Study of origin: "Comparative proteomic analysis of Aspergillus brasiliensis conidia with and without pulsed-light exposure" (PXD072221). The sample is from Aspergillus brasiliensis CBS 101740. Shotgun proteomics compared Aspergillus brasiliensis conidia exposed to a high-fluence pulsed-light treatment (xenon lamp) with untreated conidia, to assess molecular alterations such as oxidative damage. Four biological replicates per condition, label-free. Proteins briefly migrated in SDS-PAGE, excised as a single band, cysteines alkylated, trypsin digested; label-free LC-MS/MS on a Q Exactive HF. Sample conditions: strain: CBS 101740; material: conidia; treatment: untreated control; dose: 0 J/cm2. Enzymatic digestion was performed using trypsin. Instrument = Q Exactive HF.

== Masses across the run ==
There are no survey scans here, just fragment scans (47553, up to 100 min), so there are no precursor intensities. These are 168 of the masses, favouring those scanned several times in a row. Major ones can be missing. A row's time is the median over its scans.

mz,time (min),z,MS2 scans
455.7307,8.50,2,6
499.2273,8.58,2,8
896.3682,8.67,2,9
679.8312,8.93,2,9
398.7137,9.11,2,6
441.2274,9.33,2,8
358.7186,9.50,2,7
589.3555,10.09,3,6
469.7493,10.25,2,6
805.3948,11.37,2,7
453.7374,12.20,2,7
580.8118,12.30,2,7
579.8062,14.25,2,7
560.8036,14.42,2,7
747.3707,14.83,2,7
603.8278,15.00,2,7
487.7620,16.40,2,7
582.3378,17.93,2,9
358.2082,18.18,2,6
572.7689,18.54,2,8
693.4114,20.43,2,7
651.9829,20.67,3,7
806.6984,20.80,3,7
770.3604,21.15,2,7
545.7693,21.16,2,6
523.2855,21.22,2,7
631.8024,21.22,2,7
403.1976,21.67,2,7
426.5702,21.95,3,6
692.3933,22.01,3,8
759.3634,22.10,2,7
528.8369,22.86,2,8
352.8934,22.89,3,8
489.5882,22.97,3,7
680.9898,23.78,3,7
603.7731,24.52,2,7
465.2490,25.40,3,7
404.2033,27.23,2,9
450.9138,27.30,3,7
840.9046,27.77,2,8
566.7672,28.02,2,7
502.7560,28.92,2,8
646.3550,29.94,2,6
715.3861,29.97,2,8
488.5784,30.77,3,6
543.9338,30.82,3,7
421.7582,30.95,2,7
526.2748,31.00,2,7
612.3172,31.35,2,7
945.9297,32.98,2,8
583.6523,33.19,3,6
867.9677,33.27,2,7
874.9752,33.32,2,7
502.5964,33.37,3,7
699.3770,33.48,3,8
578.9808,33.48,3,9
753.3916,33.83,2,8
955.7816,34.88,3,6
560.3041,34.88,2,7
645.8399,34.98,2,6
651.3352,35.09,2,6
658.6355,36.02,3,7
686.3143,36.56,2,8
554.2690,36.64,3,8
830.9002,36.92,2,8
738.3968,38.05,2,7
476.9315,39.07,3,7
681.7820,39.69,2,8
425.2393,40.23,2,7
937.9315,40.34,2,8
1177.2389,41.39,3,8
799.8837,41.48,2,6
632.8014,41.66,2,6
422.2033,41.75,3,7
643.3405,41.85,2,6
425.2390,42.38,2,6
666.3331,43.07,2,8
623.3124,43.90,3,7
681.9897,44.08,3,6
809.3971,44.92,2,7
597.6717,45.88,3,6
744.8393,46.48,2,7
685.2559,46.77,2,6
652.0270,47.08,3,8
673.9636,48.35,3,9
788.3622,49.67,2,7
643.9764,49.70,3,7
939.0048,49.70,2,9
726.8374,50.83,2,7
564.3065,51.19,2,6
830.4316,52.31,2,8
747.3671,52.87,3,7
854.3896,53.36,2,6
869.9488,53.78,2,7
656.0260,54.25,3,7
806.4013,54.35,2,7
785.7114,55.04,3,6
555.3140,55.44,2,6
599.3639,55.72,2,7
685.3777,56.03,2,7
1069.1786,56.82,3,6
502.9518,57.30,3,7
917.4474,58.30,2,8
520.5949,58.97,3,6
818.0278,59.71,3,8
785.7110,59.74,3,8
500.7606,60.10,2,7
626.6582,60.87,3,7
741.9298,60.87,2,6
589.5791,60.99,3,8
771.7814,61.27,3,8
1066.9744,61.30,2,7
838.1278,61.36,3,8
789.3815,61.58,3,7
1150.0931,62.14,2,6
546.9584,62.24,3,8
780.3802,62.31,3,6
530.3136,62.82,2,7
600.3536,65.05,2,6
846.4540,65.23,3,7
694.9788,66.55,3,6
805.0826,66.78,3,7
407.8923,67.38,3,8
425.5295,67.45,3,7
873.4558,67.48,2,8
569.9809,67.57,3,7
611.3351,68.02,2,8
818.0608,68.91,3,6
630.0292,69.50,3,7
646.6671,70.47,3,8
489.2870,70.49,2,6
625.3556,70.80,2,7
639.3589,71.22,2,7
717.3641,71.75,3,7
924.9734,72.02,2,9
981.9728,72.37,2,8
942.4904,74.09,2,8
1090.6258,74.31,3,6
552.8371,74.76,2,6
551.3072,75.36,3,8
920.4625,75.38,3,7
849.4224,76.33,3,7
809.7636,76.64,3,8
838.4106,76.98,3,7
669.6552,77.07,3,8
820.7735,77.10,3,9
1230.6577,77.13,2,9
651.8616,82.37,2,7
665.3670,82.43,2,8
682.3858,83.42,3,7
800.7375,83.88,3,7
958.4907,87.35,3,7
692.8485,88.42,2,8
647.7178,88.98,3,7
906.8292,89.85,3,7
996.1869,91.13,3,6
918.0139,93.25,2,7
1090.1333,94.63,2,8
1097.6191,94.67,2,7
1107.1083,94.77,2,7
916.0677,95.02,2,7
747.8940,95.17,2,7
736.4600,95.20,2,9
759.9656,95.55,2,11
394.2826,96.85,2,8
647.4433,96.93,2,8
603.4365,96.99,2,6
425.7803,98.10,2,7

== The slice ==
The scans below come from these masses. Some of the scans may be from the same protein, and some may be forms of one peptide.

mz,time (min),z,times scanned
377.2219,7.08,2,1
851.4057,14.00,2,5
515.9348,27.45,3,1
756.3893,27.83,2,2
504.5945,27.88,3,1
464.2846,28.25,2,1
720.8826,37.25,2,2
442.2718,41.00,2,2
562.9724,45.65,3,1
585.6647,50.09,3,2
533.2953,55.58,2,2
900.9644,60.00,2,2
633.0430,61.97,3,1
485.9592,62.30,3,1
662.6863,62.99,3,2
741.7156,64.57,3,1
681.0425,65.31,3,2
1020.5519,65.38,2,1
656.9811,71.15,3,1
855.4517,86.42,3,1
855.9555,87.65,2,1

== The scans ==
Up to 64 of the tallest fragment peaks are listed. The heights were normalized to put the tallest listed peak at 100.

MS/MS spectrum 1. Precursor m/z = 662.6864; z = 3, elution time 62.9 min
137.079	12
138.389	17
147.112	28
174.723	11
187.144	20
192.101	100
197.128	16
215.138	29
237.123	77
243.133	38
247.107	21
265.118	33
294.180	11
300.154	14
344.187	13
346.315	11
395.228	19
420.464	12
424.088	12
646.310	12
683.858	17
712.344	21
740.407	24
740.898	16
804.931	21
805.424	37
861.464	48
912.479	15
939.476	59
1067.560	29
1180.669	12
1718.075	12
Proposed peptide: YTLELEGLKGAVSTETFK
Reliability: very strong
From: 60S ribosomal protein L27 (ASPBRDRAFT_31532, A0A1L9UG51)
Identified fragments: 237.123 a2 | 939.476 y9 | 861.464 y16^2 | 243.133 internal LE | 265.118 b2 | 1067.560 y10 | 215.138 internal TL | 147.112 y1 | 740.407 y14^2 | 247.107 b2-H2O | 712.344 y6 | 804.931 y15^2 | 187.144 internal TL-CO | 395.228 y3 | 683.858 y13^2 | 197.128 internal TL-H2O | 300.154 internal LEG | 1180.669 y11 | 294.180 y2

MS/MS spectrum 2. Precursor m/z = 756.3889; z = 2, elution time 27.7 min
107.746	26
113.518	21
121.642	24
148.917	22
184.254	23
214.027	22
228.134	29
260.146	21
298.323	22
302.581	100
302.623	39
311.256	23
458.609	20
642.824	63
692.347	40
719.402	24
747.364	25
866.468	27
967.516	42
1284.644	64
Proposed peptide: GAVSTETFKEVSTR
Reliability: strong
From: 60S ribosomal protein L27 (ASPBRDRAFT_31532, A0A1L9UG51)
Identified fragments: 1284.644 y11 | 642.824 y11^2 | 967.516 y8 | 692.347 y12^2 | 228.134 b3 | 866.468 y7 | 719.402 y6

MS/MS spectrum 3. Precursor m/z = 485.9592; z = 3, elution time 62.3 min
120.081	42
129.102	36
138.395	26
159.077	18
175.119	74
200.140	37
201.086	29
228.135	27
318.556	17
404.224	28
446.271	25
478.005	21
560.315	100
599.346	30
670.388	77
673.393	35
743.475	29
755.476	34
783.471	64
Proposed peptide: RTELVALINTLGR
Reliability: very strong
From: Endoplasmic reticulum oxidoreductin-1 (ASPBRDRAFT_125833, A0A1L9UIX7)
Identified fragments: 560.315 y5 | 670.388 b6 | 175.119 y1 | 783.471 b7 | 200.140 internal IN-CO | 673.393 y6 | 755.476 a7 | 599.346 b5 | 228.135 internal IN | 446.271 y4

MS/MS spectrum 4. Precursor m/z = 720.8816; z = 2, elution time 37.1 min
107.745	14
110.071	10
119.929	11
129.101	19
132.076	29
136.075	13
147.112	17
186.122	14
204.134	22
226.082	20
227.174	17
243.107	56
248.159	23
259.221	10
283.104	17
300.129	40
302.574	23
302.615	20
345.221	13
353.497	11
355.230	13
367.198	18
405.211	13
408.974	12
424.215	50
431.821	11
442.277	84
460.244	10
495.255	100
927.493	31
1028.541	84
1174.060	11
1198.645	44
Proposed peptide: NQGITGSNNIPLGR
Reliability: strong
From: Branchpoint-bridging protein (ASPBRDRAFT_396838, A0A1L9UWY6)
Identified fragments: 442.277 y4 | 1028.541 y10 | 243.107 b2 | 1198.645 y12 | 300.129 b3 | 927.493 y9 | 226.082 b2-NH3 | 283.104 b3-NH3 | 345.221 y3

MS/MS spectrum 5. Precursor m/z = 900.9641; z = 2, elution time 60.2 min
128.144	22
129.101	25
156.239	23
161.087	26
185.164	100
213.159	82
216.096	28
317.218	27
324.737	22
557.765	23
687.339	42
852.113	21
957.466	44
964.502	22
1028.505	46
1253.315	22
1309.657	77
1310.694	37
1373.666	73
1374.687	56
Proposed peptide: LVSQPTFATGLM[+15.9949]SGFTK
Reliability: strong
From: Uncharacterized protein (ASPBRDRAFT_62951, A0A1L9URQ8)
Identified fragments: 185.164 a2 | 213.159 b2 | 1373.666 y13 | 1028.505 y10 | 957.466 y9 | 687.339 y13^2 | 216.096 internal SQ | 129.101 y1-H2O | 964.502 y10-CH4SO

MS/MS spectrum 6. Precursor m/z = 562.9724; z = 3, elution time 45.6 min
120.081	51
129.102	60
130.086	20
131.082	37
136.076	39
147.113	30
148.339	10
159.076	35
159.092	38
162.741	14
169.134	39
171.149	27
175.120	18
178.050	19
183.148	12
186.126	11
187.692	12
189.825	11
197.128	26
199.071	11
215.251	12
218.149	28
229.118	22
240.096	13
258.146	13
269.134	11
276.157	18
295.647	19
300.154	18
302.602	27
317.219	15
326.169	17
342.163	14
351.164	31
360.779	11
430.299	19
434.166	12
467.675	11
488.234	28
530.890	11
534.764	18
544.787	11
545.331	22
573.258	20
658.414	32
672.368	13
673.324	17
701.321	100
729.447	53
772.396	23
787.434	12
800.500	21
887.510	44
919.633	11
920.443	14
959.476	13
Proposed peptide: TGREEQVSAALDIVAK
Reliability: very strong
From: NADP-dependent oxidoreductase domain-containing protein (ASPBRDRAFT_36649, A0A1L9V0E0)
Identified fragments: 701.321 b6 | 129.102 y1-H2O | 729.447 y7 | 887.510 y9 | 131.082 a2 | 159.076 b2 | 658.414 y6 | 351.164 b6^2 | 147.113 y1 | 218.149 y2 | 229.118 internal LD | 545.331 y5 | 800.500 y8 | 130.086 y1-NH3 | 573.258 b5 | 430.299 y4 | 300.154 internal ALD | 673.324 a6 | 317.219 y3 | 342.163 b6-H2O^2 | 258.146 internal VSA

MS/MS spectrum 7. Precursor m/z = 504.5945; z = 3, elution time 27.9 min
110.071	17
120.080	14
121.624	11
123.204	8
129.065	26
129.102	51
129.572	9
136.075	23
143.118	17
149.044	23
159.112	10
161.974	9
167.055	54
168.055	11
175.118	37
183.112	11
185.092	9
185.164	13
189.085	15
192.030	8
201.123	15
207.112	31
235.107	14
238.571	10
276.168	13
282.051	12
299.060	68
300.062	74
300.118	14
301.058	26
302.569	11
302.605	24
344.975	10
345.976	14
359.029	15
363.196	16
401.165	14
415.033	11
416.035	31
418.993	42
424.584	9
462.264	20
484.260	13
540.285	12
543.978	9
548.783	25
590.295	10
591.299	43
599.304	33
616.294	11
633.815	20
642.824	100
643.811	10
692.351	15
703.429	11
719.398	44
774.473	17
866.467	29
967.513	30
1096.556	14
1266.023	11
Same neutral mass as scan 2, at another charge and at about the same time. The peaks in common include scan 2's y6, y7, y8, y11^2 and y12^2.
Proposed peptide: GAVSTETFKEVSTR
Reliability: very strong
From: 60S ribosomal protein L27 (ASPBRDRAFT_31532, A0A1L9UG51)
Identified fragments: 642.824 y11^2 | 719.398 y6 | 591.299 y5 | 175.118 y1 | 599.304 y10^2 | 967.513 y8 | 866.467 y7 | 129.065 b2 | 548.783 y9^2 | 633.815 y11-H2O^2 | 462.264 y4 | 363.196 y3 | 692.351 y12^2 | 120.080 F immonium | 1096.556 y9 | 276.168 y2 | 484.260 y8^2 | 590.295 y10-H2O^2

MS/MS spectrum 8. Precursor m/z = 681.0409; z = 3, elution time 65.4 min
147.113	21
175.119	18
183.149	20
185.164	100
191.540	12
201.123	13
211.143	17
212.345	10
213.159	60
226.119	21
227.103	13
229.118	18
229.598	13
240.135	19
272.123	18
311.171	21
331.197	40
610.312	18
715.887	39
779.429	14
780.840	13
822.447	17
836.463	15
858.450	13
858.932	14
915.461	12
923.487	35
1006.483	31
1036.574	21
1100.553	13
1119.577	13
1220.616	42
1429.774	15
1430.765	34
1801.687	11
Proposed peptide: VEAPAAAPAPQLSGLQLYSR selected as M+2
Reliability: strong
Alternatives: VEAPAAAPAPQ[+0.9840]LSGLQLYSR selected as M+1 (very weak)
The extra dalton could be deamidation or an isotope peak.
From: Uncharacterized protein (ASPBRDRAFT_62951, A0A1L9URQ8)
Identified fragments, assuming the first: 923.487 y8 | 1430.765 y13 M+1 | 1036.574 y9 | 311.171 internal APAA | 240.135 internal APA | 175.119 y1 | 229.118 b2 | 610.312 b7 | 836.463 y7 | 1429.774 y13 | 779.429 y6 | 201.123 a2

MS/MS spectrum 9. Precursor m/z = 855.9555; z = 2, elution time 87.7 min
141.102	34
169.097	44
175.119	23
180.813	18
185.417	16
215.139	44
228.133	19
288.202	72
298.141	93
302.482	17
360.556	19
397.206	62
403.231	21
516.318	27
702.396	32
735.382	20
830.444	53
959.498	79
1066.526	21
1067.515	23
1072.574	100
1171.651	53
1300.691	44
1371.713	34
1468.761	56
Proposed peptide: EIPAEVLEQWLDLR
Reliability: very strong
From: Eukaryotic translation initiation factor 3 subunit K (ASPBRDRAFT_196149, A0A1L9UJZ5)
Identified fragments: 1072.574 y8 | 298.141 internal PAE | 959.498 y7 | 288.202 y2 | 397.206 internal PAEV | 1468.761 y12 | 1171.651 y9 | 830.444 y6 | 169.097 internal PA | 215.139 a2 | 1300.691 y10 | 1371.713 y11 | 141.102 internal PA-CO | 702.396 y5 | 516.318 y4 | 175.119 y1 | 403.231 y3

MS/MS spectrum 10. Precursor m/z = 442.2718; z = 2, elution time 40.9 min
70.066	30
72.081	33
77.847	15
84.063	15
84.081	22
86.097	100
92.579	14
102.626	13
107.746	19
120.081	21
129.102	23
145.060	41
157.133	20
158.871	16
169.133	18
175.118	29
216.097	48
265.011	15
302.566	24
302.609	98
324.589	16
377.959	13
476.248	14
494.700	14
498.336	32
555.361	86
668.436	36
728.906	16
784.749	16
Proposed peptide: SGALGPLIR
Reliability: very strong
From: Vacuolar protein 8 (ASPBRDRAFT_24913, A0A1L9UZS1)
Identified fragments: 86.097 L/I immonium | 555.361 y5 | 216.097 b3 | 145.060 b2 | 668.436 y6 | 498.336 y4 | 70.066 P immonium | 175.118 y1

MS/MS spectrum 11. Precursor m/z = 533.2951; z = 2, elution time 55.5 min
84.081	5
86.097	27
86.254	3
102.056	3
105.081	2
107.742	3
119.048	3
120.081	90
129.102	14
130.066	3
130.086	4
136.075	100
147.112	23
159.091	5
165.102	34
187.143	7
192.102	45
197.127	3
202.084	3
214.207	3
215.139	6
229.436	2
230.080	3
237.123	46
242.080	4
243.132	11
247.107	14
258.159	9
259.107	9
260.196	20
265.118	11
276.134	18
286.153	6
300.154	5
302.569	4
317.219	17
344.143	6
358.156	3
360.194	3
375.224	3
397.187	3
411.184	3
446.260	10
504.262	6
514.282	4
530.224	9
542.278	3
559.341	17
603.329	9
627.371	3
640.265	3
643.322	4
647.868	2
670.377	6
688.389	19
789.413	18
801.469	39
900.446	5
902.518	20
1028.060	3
Proposed peptide: YTLELEGLK
Reliability: very strong
From: 60S ribosomal protein L27 (ASPBRDRAFT_31532, A0A1L9UG51)
Identified fragments: 136.075 Y immonium | 237.123 a2 | 801.469 y7 | 86.097 L/I immonium | 147.112 y1 | 902.518 y8 | 260.196 y2 | 688.389 y6 | 317.219 y3 | 559.341 y5 | 247.107 b2-H2O | 129.102 y1-H2O | 265.118 b2 | 243.132 internal LE | 446.260 y4 | 187.143 internal TL-CO | 670.377 y6-H2O | 215.139 internal TL | 84.081 K-NH3 immonium | 300.154 internal LEG | 130.086 y1-NH3 | 102.056 E immonium | 197.127 internal TL-H2O | 360.194 b3-H2O

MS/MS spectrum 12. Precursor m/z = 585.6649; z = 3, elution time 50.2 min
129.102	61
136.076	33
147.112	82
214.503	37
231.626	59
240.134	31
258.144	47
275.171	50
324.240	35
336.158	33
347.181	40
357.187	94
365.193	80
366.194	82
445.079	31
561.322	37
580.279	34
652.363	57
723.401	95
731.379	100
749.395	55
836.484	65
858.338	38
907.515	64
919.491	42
Proposed peptide: HQVPVTSVALAYTLQK
Reliability: very strong
From: NADP-dependent oxidoreductase domain-containing protein (ASPBRDRAFT_36649, A0A1L9V0E0)
Identified fragments: 731.379 b7-H2O | 723.401 y6 | 366.194 b7-H2O^2 | 147.112 y1 | 365.193 b3 | 836.484 y7 | 907.515 y8 | 129.102 y1-H2O | 231.626 b4^2 | 652.363 y5 | 749.395 b7 | 275.171 y2 | 258.144 y2-NH3 | 919.491 b9 | 347.181 b3-H2O | 136.076 Y immonium

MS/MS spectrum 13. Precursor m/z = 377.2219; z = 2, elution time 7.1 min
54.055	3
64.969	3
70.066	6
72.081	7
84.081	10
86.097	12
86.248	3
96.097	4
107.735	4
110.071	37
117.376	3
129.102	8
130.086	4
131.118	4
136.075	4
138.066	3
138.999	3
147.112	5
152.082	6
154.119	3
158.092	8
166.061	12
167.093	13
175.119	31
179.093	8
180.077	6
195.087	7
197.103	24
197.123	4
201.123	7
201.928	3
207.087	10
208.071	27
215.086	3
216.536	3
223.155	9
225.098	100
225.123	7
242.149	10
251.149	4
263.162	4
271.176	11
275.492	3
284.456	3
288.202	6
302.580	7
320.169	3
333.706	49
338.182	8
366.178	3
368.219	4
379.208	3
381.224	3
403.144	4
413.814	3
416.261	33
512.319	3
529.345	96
Proposed peptide: HSILGAR
Reliability: weak
Alternatives: SHILGAR (very weak)
These differ by one swap of neighbours.
From: Carrier domain-containing protein (ASPBRDRAFT_190761, A0A1L9V0G9), if the peptide is right
Identified fragments, assuming the first: 225.098 b2 | 529.345 y5 | 110.071 H immonium | 416.261 y4 | 175.119 y1 | 197.103 a2 | 86.097 L/I immonium | 242.149 internal LGA | 207.087 b2-H2O | 338.182 b3 | 158.092 y1-NH3 | 201.123 internal SI | 368.219 prec-H2O^2 | 512.319 y5-NH3 | 320.169 b3-H2O

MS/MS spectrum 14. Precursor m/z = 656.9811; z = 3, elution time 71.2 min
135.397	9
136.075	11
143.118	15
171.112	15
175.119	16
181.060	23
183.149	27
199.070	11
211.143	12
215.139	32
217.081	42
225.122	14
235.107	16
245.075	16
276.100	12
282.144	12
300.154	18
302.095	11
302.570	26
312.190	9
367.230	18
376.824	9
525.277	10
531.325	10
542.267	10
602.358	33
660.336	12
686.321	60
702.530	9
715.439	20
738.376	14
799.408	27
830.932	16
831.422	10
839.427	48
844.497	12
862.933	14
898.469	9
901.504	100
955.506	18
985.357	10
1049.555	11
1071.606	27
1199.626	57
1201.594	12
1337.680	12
Proposed peptide: DEGM[+15.9949]AIHPFGVLGSGYFR
Reliability: very strong
From: NADP-dependent oxidoreductase domain-containing protein (ASPBRDRAFT_36649, A0A1L9V0E0)
Identified fragments: 686.321 y6 | 1199.626 y11 | 217.081 a2 | 799.408 y7 | 955.506 y9 | 175.119 y1 | 245.075 b2 | 830.932 y16-CH4SO^2 | 862.933 y16^2 | 276.100 internal GM[+15.9949]A | 660.336 y12-NH3^2 | 302.095 b3 | 136.075 Y immonium | 542.267 y4 | 898.469 y8
Looks chimeric with: EIGIGEIATVVGR (2+, m/z 657.38): 300.154 b3 | 531.325 y5 | 602.358 y6 | 715.439 y7 | 901.504 y9 | 1071.606 y11

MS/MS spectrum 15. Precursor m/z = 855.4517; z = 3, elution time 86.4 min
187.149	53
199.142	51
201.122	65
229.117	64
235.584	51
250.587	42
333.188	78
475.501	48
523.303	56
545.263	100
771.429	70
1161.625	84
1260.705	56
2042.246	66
Proposed peptide: LDVLDDFDEIKVGVAYILPDGTR selected as M+1
Reliability: strong
From: Adenylosuccinate synthetase (ASPBRDRAFT_52378, A0A1L9URJ0)
Identified fragments: 545.263 y5 | 1161.625 y11 | 333.188 y3 | 771.429 y7 | 201.122 a2 | 229.117 b2 | 1260.705 y12

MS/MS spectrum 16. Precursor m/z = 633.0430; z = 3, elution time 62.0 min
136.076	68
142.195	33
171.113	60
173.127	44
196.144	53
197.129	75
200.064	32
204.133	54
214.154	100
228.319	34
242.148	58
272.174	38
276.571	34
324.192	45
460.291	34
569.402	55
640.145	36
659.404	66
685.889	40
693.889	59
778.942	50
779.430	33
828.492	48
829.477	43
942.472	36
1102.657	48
Proposed peptide: QIVAVNGLSDKITLLQGK
Reliability: strong
From: Uncharacterized protein (ASPBRDRAFT_44888, A0A1L9UG70)
Identified fragments: 214.154 a2 | 659.404 y6 | 171.113 internal VA | 693.889 y13^2 | 242.148 b2 | 204.133 y2 | 778.942 y15^2 | 828.492 y16^2 | 1102.657 y10 | 324.192 b3-NH3

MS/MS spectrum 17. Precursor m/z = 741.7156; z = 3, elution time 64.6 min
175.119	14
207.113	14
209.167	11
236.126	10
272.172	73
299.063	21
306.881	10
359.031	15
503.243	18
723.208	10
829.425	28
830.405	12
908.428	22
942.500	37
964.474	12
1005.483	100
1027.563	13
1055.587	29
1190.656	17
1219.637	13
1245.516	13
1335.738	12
Proposed peptide: EGERPFLILYPSTTEEVSR
Reliability: strong
From: D-lactate dehydrogenase (cytochrome) (ASPBRDRAFT_48941, A0A1L9U4P0)
Identified fragments: 1005.483 y9 | 942.500 b8 | 1055.587 b9 | 829.425 b7 | 908.428 y8 | 503.243 y9^2 | 175.119 y1

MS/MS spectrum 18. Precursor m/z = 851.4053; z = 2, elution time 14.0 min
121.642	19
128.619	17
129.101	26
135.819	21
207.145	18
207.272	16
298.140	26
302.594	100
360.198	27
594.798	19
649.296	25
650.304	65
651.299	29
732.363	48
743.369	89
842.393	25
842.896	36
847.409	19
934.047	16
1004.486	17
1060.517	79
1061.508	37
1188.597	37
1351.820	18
Proposed peptide: unassigned

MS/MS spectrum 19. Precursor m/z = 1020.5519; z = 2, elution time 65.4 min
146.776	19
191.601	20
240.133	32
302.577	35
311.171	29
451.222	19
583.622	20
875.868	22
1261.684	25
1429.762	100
Proposed peptide: VEAPAAAPAPQLSGLQLYSR selected as M+1
Reliability: weak
From: Uncharacterized protein (ASPBRDRAFT_62951, A0A1L9URQ8), if the peptide is right
Identified fragments: 1429.762 y13 | 240.133 internal APA | 311.171 internal APAA | 1261.684 y11

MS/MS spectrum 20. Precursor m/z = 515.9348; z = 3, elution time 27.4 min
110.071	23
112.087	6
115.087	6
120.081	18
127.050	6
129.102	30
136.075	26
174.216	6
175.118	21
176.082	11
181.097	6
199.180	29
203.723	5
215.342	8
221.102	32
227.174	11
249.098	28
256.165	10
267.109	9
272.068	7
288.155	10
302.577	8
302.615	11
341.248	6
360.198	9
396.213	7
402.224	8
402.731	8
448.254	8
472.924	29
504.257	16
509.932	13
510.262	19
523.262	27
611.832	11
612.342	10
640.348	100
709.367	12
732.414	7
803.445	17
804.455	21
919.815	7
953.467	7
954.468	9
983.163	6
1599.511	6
Proposed peptide: EHGLRPFSVYQGR
Reliability: very strong
From: NADP-dependent oxidoreductase domain-containing protein (ASPBRDRAFT_36649, A0A1L9V0E0)
Identified fragments: 640.348 y11^2 | 472.924 y12^3 | 249.098 b2-H2O | 523.262 y4 | 136.075 Y immonium | 110.071 H immonium | 175.118 y1 | 510.262 prec-NH3^3 | 120.081 F immonium | 509.932 prec-H2O^3 | 709.367 y6 | 611.832 y10^2 | 288.155 b5-H2O^2 | 267.109 b2 | 360.198 y3 | 953.467 y8 | 112.087 R-NH3 immonium

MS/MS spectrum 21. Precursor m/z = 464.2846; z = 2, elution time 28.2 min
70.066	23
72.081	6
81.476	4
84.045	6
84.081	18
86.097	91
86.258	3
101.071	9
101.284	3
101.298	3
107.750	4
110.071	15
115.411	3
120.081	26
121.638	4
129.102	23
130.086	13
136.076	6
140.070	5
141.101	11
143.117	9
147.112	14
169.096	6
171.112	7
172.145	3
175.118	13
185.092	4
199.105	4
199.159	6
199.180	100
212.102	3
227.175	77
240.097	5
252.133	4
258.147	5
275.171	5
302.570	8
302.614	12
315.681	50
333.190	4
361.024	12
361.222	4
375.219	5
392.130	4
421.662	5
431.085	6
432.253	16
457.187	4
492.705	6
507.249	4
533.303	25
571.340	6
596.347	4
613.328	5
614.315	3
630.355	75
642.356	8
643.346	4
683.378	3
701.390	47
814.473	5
Proposed peptide: LLAPTASVR
Reliability: very strong
From: NADP-dependent oxidoreductase domain-containing protein (ASPBRDRAFT_36649, A0A1L9V0E0)
Identified fragments: 199.180 a2 | 86.097 L/I immonium | 227.175 b2 | 630.355 y6 | 315.681 y6^2 | 701.390 y7 | 533.303 y5 | 70.066 P immonium | 432.253 y4 | 175.118 y1 | 141.101 internal AP-CO | 171.112 internal PT-CO | 169.096 internal AP | 72.081 V immonium | 258.147 y5-H2O^2 | 814.473 y8 | 613.328 y6-NH3 | 361.222 y3 | 199.105 internal PT | 683.378 y7-H2O

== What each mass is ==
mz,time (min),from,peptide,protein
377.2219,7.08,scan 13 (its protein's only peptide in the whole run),HSILGAR (uncertain),"Carrier domain-containing protein (A0A1L9V0G9), if the peptide is right (rests on one peptide)"
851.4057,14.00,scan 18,unassigned,-
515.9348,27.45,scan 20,EHGLRPFSVYQGR,NADP-dependent oxidoreductase domain-containing protein (A0A1L9V0E0)
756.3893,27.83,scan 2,GAVSTETFKEVSTR,60S ribosomal protein L27 (A0A1L9UG51)
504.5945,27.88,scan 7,GAVSTETFKEVSTR,60S ribosomal protein L27 (A0A1L9UG51)
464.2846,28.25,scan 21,LLAPTASVR,NADP-dependent oxidoreductase domain-containing protein (A0A1L9V0E0)
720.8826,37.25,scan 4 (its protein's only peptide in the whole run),NQGITGSNNIPLGR,Branchpoint-bridging protein (A0A1L9UWY6) (rests on one peptide)
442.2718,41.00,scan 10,SGALGPLIR,Vacuolar protein 8 (A0A1L9UZS1)
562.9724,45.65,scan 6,TGREEQVSAALDIVAK,NADP-dependent oxidoreductase domain-containing protein (A0A1L9V0E0)
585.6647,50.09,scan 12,HQVPVTSVALAYTLQK,NADP-dependent oxidoreductase domain-containing protein (A0A1L9V0E0)
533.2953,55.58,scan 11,YTLELEGLK,60S ribosomal protein L27 (A0A1L9UG51)
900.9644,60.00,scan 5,LVSQPTFATGLM[+15.9949]SGFTK,Uncharacterized protein (A0A1L9URQ8)
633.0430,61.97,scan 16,QIVAVNGLSDKITLLQGK,Uncharacterized protein (A0A1L9UG70)
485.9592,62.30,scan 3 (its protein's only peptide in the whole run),RTELVALINTLGR,Endoplasmic reticulum oxidoreductin-1 (A0A1L9UIX7) (rests on one peptide)
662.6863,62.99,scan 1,YTLELEGLKGAVSTETFK,60S ribosomal protein L27 (A0A1L9UG51)
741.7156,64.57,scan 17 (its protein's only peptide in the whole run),EGERPFLILYPSTTEEVSR,D-lactate dehydrogenase (cytochrome) (A0A1L9U4P0) (rests on one peptide)
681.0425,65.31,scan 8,VEAPAAAPAPQLSGLQLYSR selected as M+2,Uncharacterized protein (A0A1L9URQ8)
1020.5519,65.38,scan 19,VEAPAAAPAPQLSGLQLYSR selected as M+1 (uncertain),"Uncharacterized protein (A0A1L9URQ8), if the peptide is right"
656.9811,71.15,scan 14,DEGM[+15.9949]AIHPFGVLGSGYFR,NADP-dependent oxidoreductase domain-containing protein (A0A1L9V0E0)
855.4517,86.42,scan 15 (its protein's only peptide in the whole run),LDVLDDFDEIKVGVAYILPDGTR selected as M+1,Adenylosuccinate synthetase (A0A1L9URJ0) (rests on one peptide)
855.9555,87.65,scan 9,EIPAEVLEQWLDLR,Eukaryotic translation initiation factor 3 subunit K (A0A1L9UJZ5)

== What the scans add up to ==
- Scans 1, 2, 7 and 11: 3 peptides of 60S ribosomal protein L27 (ASPBRDRAFT_31532, A0A1L9UG51). These scans cover residues 81-103 of its 132 residues.
- Scans 5 and 8: 2 peptides of Uncharacterized protein (ASPBRDRAFT_62951, A0A1L9URQ8). These scans cover residues 7-26 and 150-166 of its 314 residues. Scan 19 may belong here too.
- Scans 6, 12, 14, 20 and 21: 5 peptides of NADP-dependent oxidoreductase domain-containing protein (ASPBRDRAFT_36649, A0A1L9V0E0). These scans cover residues 17-25, 192-204, 222-239, 257-272 and 274-289 of its 374 residues.